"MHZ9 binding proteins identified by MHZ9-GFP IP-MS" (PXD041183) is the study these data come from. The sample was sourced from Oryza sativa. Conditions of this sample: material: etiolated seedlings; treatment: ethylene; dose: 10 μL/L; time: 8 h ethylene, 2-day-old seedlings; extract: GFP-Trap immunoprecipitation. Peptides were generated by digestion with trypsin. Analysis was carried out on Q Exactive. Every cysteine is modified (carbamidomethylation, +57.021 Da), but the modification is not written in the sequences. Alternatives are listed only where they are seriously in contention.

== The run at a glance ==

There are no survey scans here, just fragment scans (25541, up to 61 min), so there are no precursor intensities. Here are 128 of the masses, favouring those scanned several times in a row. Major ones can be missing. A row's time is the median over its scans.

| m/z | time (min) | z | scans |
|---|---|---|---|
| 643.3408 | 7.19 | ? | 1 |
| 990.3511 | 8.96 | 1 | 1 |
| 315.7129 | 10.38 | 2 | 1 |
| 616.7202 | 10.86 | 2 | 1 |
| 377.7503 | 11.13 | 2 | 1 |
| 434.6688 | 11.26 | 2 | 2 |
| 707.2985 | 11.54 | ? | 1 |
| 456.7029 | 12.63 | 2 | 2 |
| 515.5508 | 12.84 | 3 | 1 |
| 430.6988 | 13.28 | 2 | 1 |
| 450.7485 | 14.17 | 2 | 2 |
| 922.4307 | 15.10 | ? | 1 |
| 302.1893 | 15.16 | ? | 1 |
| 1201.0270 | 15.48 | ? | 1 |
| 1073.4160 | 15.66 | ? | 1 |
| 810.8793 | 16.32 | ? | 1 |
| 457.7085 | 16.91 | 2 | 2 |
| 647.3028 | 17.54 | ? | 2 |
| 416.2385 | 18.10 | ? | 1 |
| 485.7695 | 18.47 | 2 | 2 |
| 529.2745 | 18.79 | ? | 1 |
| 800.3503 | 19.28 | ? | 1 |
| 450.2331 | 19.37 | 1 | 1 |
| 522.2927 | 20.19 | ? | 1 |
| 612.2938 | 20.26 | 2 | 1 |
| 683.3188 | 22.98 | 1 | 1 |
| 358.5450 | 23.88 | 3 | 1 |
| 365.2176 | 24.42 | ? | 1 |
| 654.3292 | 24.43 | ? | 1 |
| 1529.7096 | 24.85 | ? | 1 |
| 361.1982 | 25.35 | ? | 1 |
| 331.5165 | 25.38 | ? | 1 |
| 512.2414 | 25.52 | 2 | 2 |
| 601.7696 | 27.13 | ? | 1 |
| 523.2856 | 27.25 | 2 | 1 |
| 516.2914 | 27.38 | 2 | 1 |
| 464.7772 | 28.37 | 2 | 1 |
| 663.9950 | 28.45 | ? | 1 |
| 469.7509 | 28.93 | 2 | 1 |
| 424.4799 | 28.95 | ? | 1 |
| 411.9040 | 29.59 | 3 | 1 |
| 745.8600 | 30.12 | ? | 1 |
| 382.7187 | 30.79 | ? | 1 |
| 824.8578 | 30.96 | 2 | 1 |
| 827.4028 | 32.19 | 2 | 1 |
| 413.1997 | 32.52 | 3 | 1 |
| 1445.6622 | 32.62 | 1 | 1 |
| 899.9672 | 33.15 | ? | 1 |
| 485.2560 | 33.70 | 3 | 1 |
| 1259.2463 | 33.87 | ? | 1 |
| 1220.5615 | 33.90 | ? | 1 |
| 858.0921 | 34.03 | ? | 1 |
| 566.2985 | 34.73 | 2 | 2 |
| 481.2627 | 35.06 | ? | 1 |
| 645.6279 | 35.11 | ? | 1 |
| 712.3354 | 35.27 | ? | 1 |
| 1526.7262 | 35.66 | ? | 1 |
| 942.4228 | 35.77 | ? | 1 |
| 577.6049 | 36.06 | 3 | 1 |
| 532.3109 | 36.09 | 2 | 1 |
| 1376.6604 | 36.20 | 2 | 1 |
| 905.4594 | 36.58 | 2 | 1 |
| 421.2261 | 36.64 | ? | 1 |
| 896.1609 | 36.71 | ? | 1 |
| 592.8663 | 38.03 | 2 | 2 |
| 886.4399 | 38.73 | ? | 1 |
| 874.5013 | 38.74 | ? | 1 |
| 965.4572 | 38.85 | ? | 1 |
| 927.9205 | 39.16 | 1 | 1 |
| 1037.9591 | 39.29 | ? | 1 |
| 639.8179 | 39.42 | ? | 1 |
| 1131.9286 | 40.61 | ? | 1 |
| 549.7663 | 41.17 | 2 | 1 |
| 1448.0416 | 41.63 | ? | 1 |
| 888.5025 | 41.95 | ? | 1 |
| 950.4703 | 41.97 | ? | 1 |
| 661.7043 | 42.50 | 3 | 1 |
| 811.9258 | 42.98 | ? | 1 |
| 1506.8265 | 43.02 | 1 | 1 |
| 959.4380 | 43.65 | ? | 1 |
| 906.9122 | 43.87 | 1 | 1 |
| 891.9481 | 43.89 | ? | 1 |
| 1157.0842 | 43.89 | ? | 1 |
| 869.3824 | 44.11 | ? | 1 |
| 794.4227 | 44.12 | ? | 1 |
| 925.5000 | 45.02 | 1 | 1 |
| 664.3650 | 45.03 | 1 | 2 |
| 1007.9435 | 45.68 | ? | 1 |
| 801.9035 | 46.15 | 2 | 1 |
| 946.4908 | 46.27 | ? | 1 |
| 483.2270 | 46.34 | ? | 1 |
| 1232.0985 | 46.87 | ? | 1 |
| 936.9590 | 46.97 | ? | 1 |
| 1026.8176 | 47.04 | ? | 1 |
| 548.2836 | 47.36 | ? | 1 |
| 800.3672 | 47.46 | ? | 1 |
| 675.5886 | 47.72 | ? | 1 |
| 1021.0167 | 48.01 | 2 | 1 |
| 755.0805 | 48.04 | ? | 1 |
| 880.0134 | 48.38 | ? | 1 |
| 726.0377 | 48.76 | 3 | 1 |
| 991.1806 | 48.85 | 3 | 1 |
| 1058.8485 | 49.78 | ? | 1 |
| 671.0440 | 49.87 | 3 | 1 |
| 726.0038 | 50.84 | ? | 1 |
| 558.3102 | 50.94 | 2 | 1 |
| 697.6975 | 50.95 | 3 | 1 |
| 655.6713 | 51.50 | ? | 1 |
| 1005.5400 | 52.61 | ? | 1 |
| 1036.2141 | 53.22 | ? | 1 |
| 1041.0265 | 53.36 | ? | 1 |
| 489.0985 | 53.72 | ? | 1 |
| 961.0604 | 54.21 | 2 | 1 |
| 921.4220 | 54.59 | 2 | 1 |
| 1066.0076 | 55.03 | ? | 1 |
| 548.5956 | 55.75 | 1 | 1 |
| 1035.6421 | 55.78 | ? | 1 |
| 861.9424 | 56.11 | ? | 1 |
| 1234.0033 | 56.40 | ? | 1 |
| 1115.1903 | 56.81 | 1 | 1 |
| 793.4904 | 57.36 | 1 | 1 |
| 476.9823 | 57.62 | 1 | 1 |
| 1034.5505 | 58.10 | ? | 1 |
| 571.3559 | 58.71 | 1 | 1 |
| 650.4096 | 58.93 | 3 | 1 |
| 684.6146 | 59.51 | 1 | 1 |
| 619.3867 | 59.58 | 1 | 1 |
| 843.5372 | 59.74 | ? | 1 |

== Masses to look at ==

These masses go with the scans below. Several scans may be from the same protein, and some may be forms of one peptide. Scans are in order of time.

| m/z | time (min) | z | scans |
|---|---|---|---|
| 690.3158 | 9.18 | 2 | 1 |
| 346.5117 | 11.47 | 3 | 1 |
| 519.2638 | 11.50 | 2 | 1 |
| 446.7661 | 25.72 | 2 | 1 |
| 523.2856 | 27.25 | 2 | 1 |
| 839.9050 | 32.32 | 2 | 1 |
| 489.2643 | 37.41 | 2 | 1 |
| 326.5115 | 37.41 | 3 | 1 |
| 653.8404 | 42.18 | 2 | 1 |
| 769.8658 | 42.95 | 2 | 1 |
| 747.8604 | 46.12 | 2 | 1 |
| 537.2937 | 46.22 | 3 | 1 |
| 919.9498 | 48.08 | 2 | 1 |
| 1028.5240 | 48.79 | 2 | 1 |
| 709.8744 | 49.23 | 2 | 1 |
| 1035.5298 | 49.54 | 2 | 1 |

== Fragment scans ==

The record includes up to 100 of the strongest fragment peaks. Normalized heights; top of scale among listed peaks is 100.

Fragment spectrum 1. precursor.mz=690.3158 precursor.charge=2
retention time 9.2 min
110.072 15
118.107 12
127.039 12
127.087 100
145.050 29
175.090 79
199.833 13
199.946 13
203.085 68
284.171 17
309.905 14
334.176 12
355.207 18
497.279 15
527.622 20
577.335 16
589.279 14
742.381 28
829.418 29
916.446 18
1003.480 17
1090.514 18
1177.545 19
Matched peaks:
110.072  immonium H
175.090  a2
203.085  b2
284.171  y2
355.207  y3
497.279  y5
589.279  y13++
742.381  y8
829.418  y9
916.446  y10
1003.480  y11
1090.514  y12
1177.545  y13
Leading candidate: AMSSSSSSSAAAAHK, probability 99%
Source protein: AB hydrolase-1 domain-containing protein (OsJ_20234, B9FRN8)

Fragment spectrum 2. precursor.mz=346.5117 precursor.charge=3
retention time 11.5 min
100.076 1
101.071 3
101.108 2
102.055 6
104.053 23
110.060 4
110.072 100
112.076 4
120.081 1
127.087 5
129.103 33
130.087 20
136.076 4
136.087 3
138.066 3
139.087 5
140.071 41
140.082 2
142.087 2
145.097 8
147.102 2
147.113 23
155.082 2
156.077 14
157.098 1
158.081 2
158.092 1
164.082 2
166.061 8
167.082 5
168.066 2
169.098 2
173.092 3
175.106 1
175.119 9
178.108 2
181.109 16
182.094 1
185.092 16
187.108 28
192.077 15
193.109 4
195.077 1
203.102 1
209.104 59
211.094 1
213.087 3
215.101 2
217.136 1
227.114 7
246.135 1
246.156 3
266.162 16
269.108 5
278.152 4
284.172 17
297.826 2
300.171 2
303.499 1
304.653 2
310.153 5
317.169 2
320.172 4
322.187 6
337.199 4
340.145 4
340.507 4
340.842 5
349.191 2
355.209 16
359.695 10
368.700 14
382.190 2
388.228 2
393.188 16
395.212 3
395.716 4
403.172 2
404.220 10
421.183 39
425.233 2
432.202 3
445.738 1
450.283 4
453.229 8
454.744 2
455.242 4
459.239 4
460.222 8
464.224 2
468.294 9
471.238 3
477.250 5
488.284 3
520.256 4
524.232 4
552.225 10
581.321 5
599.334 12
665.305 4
Matched peaks:
101.108  immonium K
102.055  a1
104.053  immonium M
110.072  immonium H
129.103  y1-H2O
130.087  y1-NH3
145.097  internal TA-CO
147.113  y1
155.082  internal TA-H2O
173.092  internal TA
178.108  y3++
181.109  internal AH-CO
203.102  a2
209.104  internal AH
211.094  b4-H2O++
213.087  b2-H2O
246.135  y6+++
266.162  y2-H2O
269.108  internal HM
284.172  y2
300.171  y5++
303.499  y8+++
310.153  internal TAH
322.187  internal LAH
337.199  y3-H2O
340.145  internal AHM
340.507  parent-H2O+++
340.842  parent-H2O+++ iso1
355.209  y3
368.700  y6++
382.190  internal HML
404.220  y7++
421.183  b4-H2O
445.738  y8-H2O++
450.283  y4-H2O
453.229  internal AHML
454.744  y8++
468.294  y4
552.225  b5-H2O
599.334  y5
665.305  b6-H2O
Leading candidate: ETAHMLAHK, probability 99%
Source protein: AB hydrolase-1 domain-containing protein (OsJ_20234, B9FRN8)

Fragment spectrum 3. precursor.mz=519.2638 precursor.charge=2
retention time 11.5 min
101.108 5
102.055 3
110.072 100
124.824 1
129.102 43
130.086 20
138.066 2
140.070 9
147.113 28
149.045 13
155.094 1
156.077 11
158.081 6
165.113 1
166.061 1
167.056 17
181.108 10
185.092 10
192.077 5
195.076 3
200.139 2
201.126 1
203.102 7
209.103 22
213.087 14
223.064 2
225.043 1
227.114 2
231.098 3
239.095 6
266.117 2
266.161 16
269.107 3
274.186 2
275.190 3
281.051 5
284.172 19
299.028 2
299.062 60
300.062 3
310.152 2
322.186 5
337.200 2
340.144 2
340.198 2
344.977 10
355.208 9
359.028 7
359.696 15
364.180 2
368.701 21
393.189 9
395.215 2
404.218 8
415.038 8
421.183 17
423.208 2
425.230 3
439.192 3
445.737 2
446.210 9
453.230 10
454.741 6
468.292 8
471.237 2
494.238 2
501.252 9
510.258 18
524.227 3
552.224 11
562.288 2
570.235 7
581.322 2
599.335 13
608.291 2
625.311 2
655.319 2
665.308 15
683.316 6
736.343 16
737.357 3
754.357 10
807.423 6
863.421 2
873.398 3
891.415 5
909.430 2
Same neutral mass as scan 2, in a different charge state and at about the same time. The peaks in common include scan 2's y1, y2, y3, y4, y5, y6++, y7++ and y8++.
Matched peaks:
101.108  immonium K
102.055  a1
110.072  immonium H
129.102  y1-H2O
130.086  y1-NH3
147.113  y1
181.108  internal AH-CO
203.102  a2
209.103  internal AH
213.087  b2-H2O
231.098  b2
266.161  y2-H2O
269.107  internal HM
284.172  y2
310.152  internal TAH
322.186  internal LAH
337.200  y3-H2O
340.144  internal AHM
355.208  y3
368.701  y6++
404.218  y7++
421.183  b4-H2O
439.192  b4
445.737  y8-H2O++
446.210  b8++
453.230  internal AHML
454.741  y8++
468.292  y4
510.258  parent-H2O++
552.224  b5-H2O
570.235  b5
599.335  y5
655.319  a6
665.308  b6-H2O
683.316  b6
736.343  b7-H2O
754.357  b7
807.423  y7
863.421  a8
873.398  b8-H2O
891.415  b8
Leading candidate: ETAHMLAHK, probability 99%
Source protein: AB hydrolase-1 domain-containing protein (OsJ_20234, B9FRN8)

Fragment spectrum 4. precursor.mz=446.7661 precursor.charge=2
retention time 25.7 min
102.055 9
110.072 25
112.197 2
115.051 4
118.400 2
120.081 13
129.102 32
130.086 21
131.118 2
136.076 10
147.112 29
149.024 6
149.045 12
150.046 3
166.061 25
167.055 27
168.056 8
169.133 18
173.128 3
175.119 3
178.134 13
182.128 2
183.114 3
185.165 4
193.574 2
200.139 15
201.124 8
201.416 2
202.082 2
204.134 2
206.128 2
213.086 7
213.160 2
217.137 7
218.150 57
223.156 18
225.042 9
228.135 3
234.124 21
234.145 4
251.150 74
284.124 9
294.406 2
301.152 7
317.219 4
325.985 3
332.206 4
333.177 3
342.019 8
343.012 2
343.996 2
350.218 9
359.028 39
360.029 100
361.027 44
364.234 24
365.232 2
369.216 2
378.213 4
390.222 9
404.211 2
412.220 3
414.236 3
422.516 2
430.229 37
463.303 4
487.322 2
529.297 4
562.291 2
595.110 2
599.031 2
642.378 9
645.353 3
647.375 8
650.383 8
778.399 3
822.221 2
Matched peaks:
110.072  immonium H
129.102  y1-H2O
130.086  y1-NH3
147.112  y1
200.139  y2-H2O
201.124  y2-NH3
218.150  y2
223.156  a2
251.150  b2
284.124  internal PDA
333.177  y3
350.218  internal HLV
364.234  b3
390.222  y7++
412.220  y4-H2O
430.229  y4
463.303  b4
529.297  y5
642.378  y6
Leading candidate: LHLVPDAK, probability 99%
Source protein: AB hydrolase-1 domain-containing protein (OsJ_20234, B9FRN8)

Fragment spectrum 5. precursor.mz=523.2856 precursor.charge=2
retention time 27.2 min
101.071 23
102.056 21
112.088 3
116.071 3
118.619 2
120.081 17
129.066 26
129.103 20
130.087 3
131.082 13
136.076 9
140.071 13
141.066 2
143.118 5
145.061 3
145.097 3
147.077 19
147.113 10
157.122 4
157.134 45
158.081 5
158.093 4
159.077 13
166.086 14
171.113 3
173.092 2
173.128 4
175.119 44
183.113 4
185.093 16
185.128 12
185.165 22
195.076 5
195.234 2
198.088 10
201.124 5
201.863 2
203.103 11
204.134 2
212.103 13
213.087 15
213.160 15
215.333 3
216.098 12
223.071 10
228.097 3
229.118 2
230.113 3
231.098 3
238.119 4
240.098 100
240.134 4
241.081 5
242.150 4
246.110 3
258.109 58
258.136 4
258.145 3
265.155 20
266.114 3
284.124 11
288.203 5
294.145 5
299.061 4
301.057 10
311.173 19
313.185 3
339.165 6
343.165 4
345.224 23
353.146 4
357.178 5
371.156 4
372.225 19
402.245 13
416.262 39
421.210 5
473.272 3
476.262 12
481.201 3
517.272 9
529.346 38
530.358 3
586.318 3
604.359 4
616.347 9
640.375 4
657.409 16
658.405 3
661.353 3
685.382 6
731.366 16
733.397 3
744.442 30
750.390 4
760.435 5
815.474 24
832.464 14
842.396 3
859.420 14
Matched peaks:
101.071  immonium Q
102.056  a1
112.088  immonium R-NH3
158.093  y1-NH3
175.119  y1
203.103  a2
213.087  b2-H2O
231.098  b2
242.150  internal IAG
284.124  b3-H2O
288.203  y2
313.185  internal QIA
345.224  y3
371.156  b4-H2O
416.262  y4
529.346  y5
640.375  y6-NH3
657.409  y6
744.442  y7
815.474  y8
Leading candidate: ETASQIAGIR, probability 99%
Source protein: AB hydrolase-1 domain-containing protein (OsJ_20234, B9FRN8)

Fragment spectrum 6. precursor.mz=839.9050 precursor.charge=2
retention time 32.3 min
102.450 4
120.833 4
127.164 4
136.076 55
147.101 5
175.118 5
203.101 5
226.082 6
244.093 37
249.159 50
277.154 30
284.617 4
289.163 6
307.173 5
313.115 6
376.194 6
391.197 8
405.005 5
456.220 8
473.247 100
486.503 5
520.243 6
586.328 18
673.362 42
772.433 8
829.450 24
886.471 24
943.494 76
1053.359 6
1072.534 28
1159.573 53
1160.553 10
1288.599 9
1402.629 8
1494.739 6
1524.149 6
Matched peaks:
136.076  immonium Y
175.118  y1
226.082  internal NE-H2O
244.093  internal NE
249.159  a2
277.154  b2
289.163  y3
376.194  y4
391.197  b3
456.220  y5-NH3
473.247  y5
520.243  b4
586.328  y6
673.362  y7
772.433  y8
829.450  y9
886.471  y10
943.494  y11
1072.534  y12
1159.573  y13
1288.599  y14
Leading candidate: YLNESEGGGVSLPSGGR, probability 99%
Source protein: AB hydrolase-1 domain-containing protein (OsJ_20234, B9FRN8)

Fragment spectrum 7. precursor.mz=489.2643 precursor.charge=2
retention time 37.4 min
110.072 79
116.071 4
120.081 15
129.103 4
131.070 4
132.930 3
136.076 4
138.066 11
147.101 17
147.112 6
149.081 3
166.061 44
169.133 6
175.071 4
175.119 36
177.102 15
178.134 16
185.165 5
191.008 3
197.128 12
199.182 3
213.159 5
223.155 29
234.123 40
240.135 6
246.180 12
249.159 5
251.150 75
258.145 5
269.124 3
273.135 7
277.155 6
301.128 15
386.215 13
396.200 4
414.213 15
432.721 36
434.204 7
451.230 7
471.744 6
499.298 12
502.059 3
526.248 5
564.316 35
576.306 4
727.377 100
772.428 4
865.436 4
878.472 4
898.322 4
Matched peaks:
110.072  immonium H
120.081  immonium F
136.076  immonium Y
175.119  y1
223.155  a2
249.159  internal YL-CO
251.150  b2
273.135  internal HY-CO
277.155  internal YL
301.128  internal HY
386.215  a3
396.200  b3-H2O
414.213  b3
432.721  y6++
434.204  y3-NH3
451.230  y3
564.316  y4
727.377  y5
Leading candidate: LHYLFER, probability 95%
Source protein: AB hydrolase-1 domain-containing protein (OsJ_20234, B9FRN8)

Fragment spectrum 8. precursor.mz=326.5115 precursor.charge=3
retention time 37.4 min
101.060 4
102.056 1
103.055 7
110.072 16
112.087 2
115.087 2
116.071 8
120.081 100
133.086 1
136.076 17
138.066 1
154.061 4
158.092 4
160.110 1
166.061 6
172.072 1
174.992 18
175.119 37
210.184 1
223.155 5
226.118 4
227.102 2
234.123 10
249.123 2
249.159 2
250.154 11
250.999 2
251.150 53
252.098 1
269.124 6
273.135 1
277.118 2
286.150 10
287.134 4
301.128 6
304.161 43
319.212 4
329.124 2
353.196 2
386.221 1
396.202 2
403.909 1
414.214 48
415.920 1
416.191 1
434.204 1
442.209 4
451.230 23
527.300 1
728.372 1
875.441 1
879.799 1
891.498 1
Same neutral mass as scan 7, in a different charge state and at about the same time. Recurring here: that scan's b2, b3, y1 and y3.
Matched peaks:
102.056  immonium E
110.072  immonium H
112.087  immonium R-NH3
120.081  immonium F
136.076  immonium Y
158.092  y1-NH3
175.119  y1
223.155  a2
226.118  y3++
249.123  internal FE-CO
251.150  b2
273.135  internal HY-CO
277.118  internal FE
286.150  y2-H2O
287.134  y2-NH3
301.128  internal HY
304.161  y2
386.221  a3
396.202  b3-H2O
414.214  b3
434.204  y3-NH3
451.230  y3
527.300  b4
Leading candidate: LHYLFER, probability 90%
Source protein: AB hydrolase-1 domain-containing protein (OsJ_20234, B9FRN8)

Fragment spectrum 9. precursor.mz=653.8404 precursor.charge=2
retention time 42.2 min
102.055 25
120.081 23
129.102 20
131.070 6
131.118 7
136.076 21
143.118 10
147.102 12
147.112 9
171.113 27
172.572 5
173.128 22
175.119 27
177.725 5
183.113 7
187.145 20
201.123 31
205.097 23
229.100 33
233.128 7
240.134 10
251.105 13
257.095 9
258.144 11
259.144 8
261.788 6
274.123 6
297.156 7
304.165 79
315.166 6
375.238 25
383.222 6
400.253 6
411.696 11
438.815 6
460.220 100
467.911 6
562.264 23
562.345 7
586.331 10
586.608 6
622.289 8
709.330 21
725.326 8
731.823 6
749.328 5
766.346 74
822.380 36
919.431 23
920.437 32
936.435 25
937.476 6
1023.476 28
Matched peaks:
102.055  immonium E
120.081  immonium F
143.118  a2
171.113  b2
173.128  internal LS-CO
175.119  y1
183.113  internal LS-H2O
201.123  internal LS
205.097  internal GF
240.134  internal GLS-H2O
258.144  internal GLS
304.165  y2
315.166  internal GLSG
460.220  y10-NH3++
622.289  y6
709.330  y7
749.328  y8-NH3
766.346  y8
919.431  y10-NH3
936.435  y10
1023.476  y11
Leading candidate: LGLSGLGSGGGFER, probability 99%
Source protein: AB hydrolase-1 domain-containing protein (OsJ_20234, B9FRN8)

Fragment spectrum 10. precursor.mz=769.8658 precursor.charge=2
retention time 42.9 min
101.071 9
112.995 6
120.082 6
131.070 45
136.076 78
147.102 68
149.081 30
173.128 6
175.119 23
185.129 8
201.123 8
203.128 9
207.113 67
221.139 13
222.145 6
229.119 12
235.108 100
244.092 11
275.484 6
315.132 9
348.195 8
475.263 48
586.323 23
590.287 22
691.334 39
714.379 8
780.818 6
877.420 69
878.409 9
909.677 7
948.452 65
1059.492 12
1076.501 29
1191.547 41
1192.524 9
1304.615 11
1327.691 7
Matched peaks:
101.071  immonium Q
136.076  immonium Y
175.119  y1
185.129  internal AL
201.123  internal LD-CO
207.113  a2
229.119  internal LD
235.108  b2
244.092  internal DQ
315.132  internal DQA
348.195  b3
475.263  y4
590.287  y5
691.334  y6
877.420  y7
948.452  y8
1059.492  y9-NH3
1076.501  y9
1191.547  y10
1304.615  y11
Leading candidate: YALDQAWTDSVNR, probability 99%
Source protein: Os03g0116500 protein (Os03g0116500, A0A8J8XXT2)

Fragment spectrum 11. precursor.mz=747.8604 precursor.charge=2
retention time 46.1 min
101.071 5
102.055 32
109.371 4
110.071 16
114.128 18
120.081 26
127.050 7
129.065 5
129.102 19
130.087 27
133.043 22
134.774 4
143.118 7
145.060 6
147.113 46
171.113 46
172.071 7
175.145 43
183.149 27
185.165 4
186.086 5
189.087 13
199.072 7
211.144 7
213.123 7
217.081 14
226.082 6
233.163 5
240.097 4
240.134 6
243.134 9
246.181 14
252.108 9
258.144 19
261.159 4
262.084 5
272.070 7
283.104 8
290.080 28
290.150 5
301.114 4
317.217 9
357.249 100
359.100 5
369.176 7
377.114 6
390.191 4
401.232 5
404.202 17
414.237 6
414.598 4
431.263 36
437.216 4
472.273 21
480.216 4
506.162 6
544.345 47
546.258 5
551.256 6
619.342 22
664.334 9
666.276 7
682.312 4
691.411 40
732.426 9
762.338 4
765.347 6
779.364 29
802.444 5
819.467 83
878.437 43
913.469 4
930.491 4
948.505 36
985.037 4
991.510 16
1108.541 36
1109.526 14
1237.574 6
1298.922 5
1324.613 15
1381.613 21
Matched peaks:
102.055  immonium E
120.081  immonium F
127.050  internal GS-H2O
129.102  y1-H2O
130.087  y1-NH3
133.043  immonium C(cam)
143.118  a2
145.060  internal GS
147.113  y1
171.113  b2
183.149  internal PI-CO
189.087  internal SE-CO
199.072  internal SE-H2O
211.144  internal PI
217.081  internal SE
233.163  internal LF-CO
240.134  b3-H2O
258.144  b3
261.159  internal LF
262.084  internal EC-CO
272.070  internal EC-H2O
290.080  internal EC
357.249  y3
359.100  internal SEC-H2O
369.176  b4-H2O
377.114  internal SEC
401.232  y7-H2O++
472.273  y4
546.258  y9-NH3++
619.342  y5
682.312  y12-H2O++
732.426  y6
802.444  y7-NH3
819.467  y7
930.491  y8-H2O
948.505  y8
1108.541  y9
1237.574  y10
1324.613  y11
1381.613  y12
Leading candidate: IGSECESLFDPIK, probability 99%
Source protein: AB hydrolase-1 domain-containing protein (OsJ_20234, B9FRN8)

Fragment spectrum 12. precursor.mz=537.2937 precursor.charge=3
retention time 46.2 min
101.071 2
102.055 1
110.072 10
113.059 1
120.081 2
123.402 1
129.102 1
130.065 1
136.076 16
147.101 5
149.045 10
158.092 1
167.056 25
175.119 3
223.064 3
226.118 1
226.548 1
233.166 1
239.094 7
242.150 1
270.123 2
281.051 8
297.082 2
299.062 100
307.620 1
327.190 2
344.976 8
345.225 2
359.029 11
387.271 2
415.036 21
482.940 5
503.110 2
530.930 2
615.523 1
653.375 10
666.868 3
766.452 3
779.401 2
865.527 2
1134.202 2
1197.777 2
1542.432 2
Matched peaks:
101.071  immonium Q
102.055  immonium E
110.072  immonium H
136.076  immonium Y
158.092  y1-NH3
175.119  y1
327.190  y5++
387.271  y3
482.940  y12+++
653.375  y5
666.868  y11-NH3++
766.452  y6
865.527  y7
Leading candidate: YPQDIQVIHELVR, probability 85%
Source protein: AB hydrolase-1 domain-containing protein (OsJ_20234, B9FRN8)

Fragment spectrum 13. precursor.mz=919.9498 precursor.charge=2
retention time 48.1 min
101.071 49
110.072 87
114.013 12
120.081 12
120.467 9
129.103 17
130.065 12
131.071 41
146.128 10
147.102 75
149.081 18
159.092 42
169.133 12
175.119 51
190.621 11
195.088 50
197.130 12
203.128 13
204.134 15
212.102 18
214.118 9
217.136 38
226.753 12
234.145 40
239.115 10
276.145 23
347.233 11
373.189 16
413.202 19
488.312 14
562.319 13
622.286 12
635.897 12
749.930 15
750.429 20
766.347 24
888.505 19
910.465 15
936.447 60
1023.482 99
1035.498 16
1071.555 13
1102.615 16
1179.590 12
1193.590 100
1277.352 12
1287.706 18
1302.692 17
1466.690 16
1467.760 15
Relative to scan 9, this peptide measures about 532.22 Da heavier. Recurring here: scan 9's y1, y6, y8, y10 and y11.
Matched peaks:
101.071  immonium Q
120.081  immonium F
175.119  y1
217.136  a2
373.189  b3
622.286  y6
766.347  y8
936.447  y10
1023.482  y11
1193.590  y13
1466.690  y15
Leading candidate: MLQCLGLSGLGSGGGFER, probability 90%
Source protein: AB hydrolase-1 domain-containing protein (OsJ_20234, B9FRN8)

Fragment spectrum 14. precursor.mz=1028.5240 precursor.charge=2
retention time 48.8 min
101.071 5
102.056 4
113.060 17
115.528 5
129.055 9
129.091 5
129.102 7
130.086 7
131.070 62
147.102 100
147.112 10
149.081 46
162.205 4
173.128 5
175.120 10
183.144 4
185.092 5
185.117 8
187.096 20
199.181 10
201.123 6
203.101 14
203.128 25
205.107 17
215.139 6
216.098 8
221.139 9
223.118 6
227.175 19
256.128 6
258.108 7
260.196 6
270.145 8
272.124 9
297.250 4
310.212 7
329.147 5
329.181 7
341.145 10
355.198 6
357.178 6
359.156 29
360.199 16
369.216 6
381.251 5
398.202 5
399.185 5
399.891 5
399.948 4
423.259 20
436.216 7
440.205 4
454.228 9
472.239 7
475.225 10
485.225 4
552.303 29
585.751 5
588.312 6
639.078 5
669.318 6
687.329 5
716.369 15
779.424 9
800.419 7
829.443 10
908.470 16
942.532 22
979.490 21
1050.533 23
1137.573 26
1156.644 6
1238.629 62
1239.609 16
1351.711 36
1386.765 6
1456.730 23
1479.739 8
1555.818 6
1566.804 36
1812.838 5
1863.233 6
Matched peaks:
101.071  immonium Q
102.056  immonium E
129.102  y1-H2O
130.086  y1-NH3
147.112  y1
185.092  b2-H2O
203.101  b2
260.196  y2
272.124  b3-H2O
329.147  internal AEQ
329.181  internal LSQ
357.178  internal EQV
359.156  b4-H2O
423.259  y3
472.239  b5-H2O
552.303  y4
687.329  b7-H2O
779.424  y6
800.419  b8-H2O
908.470  y7
979.490  y8
1050.533  y9
1137.573  y10
1238.629  y11
1351.711  y12
1566.804  y14
Leading candidate: TTSSLSQITSAAEQVEYLK, probability 99%
Source protein: AB hydrolase-1 domain-containing protein (OsJ_20234, B9FRN8)

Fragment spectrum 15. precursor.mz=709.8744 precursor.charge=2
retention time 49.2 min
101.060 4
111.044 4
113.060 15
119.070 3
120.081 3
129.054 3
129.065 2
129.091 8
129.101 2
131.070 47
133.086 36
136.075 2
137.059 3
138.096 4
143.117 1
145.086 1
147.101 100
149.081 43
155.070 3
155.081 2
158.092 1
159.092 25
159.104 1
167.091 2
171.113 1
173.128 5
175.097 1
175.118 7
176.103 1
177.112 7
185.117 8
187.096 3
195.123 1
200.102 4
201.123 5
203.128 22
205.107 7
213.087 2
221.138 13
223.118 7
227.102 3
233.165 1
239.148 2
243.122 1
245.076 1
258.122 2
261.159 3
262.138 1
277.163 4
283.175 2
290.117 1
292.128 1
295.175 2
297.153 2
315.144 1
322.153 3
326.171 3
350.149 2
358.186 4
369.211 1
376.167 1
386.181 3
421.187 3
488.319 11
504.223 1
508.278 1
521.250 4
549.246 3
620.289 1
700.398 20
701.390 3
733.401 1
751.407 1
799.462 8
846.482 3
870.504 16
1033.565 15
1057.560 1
Matched peaks:
129.065  b2
136.075  immonium Y
158.092  y1-NH3
159.092  immonium W
175.118  y1
200.102  b3
315.144  internal GAW
326.171  internal PDL
358.186  a4
386.181  b4
421.187  internal AWY
488.319  y4
508.278  y9-H2O++
521.250  a5
549.246  b5
620.289  b6
700.398  y6
799.462  y7
870.504  y8
1033.565  y9
Leading candidate: AGAWYAVPDLSLR, probability 99%
Source protein: AB hydrolase-1 domain-containing protein (OsJ_20234, B9FRN8)

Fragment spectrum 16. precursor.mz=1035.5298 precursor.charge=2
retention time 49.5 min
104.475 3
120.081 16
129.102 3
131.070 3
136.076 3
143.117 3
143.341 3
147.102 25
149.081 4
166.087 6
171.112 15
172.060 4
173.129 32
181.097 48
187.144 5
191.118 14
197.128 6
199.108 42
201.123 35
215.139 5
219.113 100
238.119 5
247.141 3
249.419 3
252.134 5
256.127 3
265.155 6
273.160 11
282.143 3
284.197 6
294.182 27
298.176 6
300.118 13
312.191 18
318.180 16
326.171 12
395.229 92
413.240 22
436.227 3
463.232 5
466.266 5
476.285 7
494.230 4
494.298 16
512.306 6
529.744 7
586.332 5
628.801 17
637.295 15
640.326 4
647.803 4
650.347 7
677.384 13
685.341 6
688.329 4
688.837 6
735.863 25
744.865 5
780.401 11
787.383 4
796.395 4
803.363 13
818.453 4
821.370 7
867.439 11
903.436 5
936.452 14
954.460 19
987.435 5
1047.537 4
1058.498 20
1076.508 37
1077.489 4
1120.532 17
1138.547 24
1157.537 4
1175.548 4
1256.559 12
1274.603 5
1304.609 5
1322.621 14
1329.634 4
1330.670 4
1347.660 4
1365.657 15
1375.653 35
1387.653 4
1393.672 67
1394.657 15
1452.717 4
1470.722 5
Matched peaks:
120.081  immonium F
166.087  y1
191.118  a2
219.113  b2
238.119  internal PSA-H2O
247.141  y2-H2O
256.127  internal PSA
265.155  y2
282.143  internal PSP
294.182  internal PTI-H2O
312.191  internal PTI
318.180  b3
326.171  internal PLD
413.240  internal PTIT
463.232  internal PLDH
512.306  internal PTITV
637.295  internal PLDHSS
677.384  y6
688.329  b14-H2O++
780.401  b7
787.383  b16-H2O++
796.395  b16++
867.439  b8
936.452  b9-H2O
954.460  b9
1120.532  b11-H2O
1138.547  b11
1304.609  b13-H2O
1322.621  b13
1375.653  b14-H2O
1393.672  b14
Leading candidate: FAVPLDHSSPSPSAPTITVF, probability 99%
Source protein: AB hydrolase-1 domain-containing protein (OsJ_20234, B9FRN8)

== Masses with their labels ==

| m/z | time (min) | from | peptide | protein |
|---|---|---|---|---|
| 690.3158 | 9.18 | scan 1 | AMSSSSSSSAAAAHK | AB hydrolase-1 domain-containing protein (B9FRN8) |
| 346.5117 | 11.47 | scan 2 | ETAHMLAHK | AB hydrolase-1 domain-containing protein (B9FRN8) |
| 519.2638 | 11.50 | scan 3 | ETAHMLAHK | AB hydrolase-1 domain-containing protein (B9FRN8) |
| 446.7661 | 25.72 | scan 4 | LHLVPDAK | AB hydrolase-1 domain-containing protein (B9FRN8) |
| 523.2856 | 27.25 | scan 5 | ETASQIAGIR | AB hydrolase-1 domain-containing protein (B9FRN8) |
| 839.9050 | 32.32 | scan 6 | YLNESEGGGVSLPSGGR | AB hydrolase-1 domain-containing protein (B9FRN8) |
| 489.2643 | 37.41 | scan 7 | LHYLFER | AB hydrolase-1 domain-containing protein (B9FRN8) |
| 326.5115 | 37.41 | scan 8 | LHYLFER | AB hydrolase-1 domain-containing protein (B9FRN8) |
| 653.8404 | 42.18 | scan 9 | LGLSGLGSGGGFER | AB hydrolase-1 domain-containing protein (B9FRN8) |
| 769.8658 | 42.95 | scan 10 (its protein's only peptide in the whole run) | YALDQAWTDSVNR | Os03g0116500 protein (A0A8J8XXT2) (rests on one peptide) |
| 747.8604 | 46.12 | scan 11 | IGSECESLFDPIK | AB hydrolase-1 domain-containing protein (B9FRN8) |
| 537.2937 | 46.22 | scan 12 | YPQDIQVIHELVR | AB hydrolase-1 domain-containing protein (B9FRN8) |
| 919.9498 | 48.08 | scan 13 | MLQCLGLSGLGSGGGFER | AB hydrolase-1 domain-containing protein (B9FRN8) |
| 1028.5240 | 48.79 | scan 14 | TTSSLSQITSAAEQVEYLK | AB hydrolase-1 domain-containing protein (B9FRN8) |
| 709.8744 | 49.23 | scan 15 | AGAWYAVPDLSLR | AB hydrolase-1 domain-containing protein (B9FRN8) |
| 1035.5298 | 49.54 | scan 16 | FAVPLDHSSPSPSAPTITVF | AB hydrolase-1 domain-containing protein (B9FRN8) |

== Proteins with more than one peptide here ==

- Scans 1, 2, 3, 4, 5, 6, 7, 8, 9, 11, 12, 13, 14, 15 and 16: 13 peptides of AB hydrolase-1 domain-containing protein (OsJ_20234, B9FRN8). These scans cover residues 52-79, 83-102, 164-182, 198-205, 270-299, 304-328, 383-395, 426-434 and 471-480 of its 514 residues.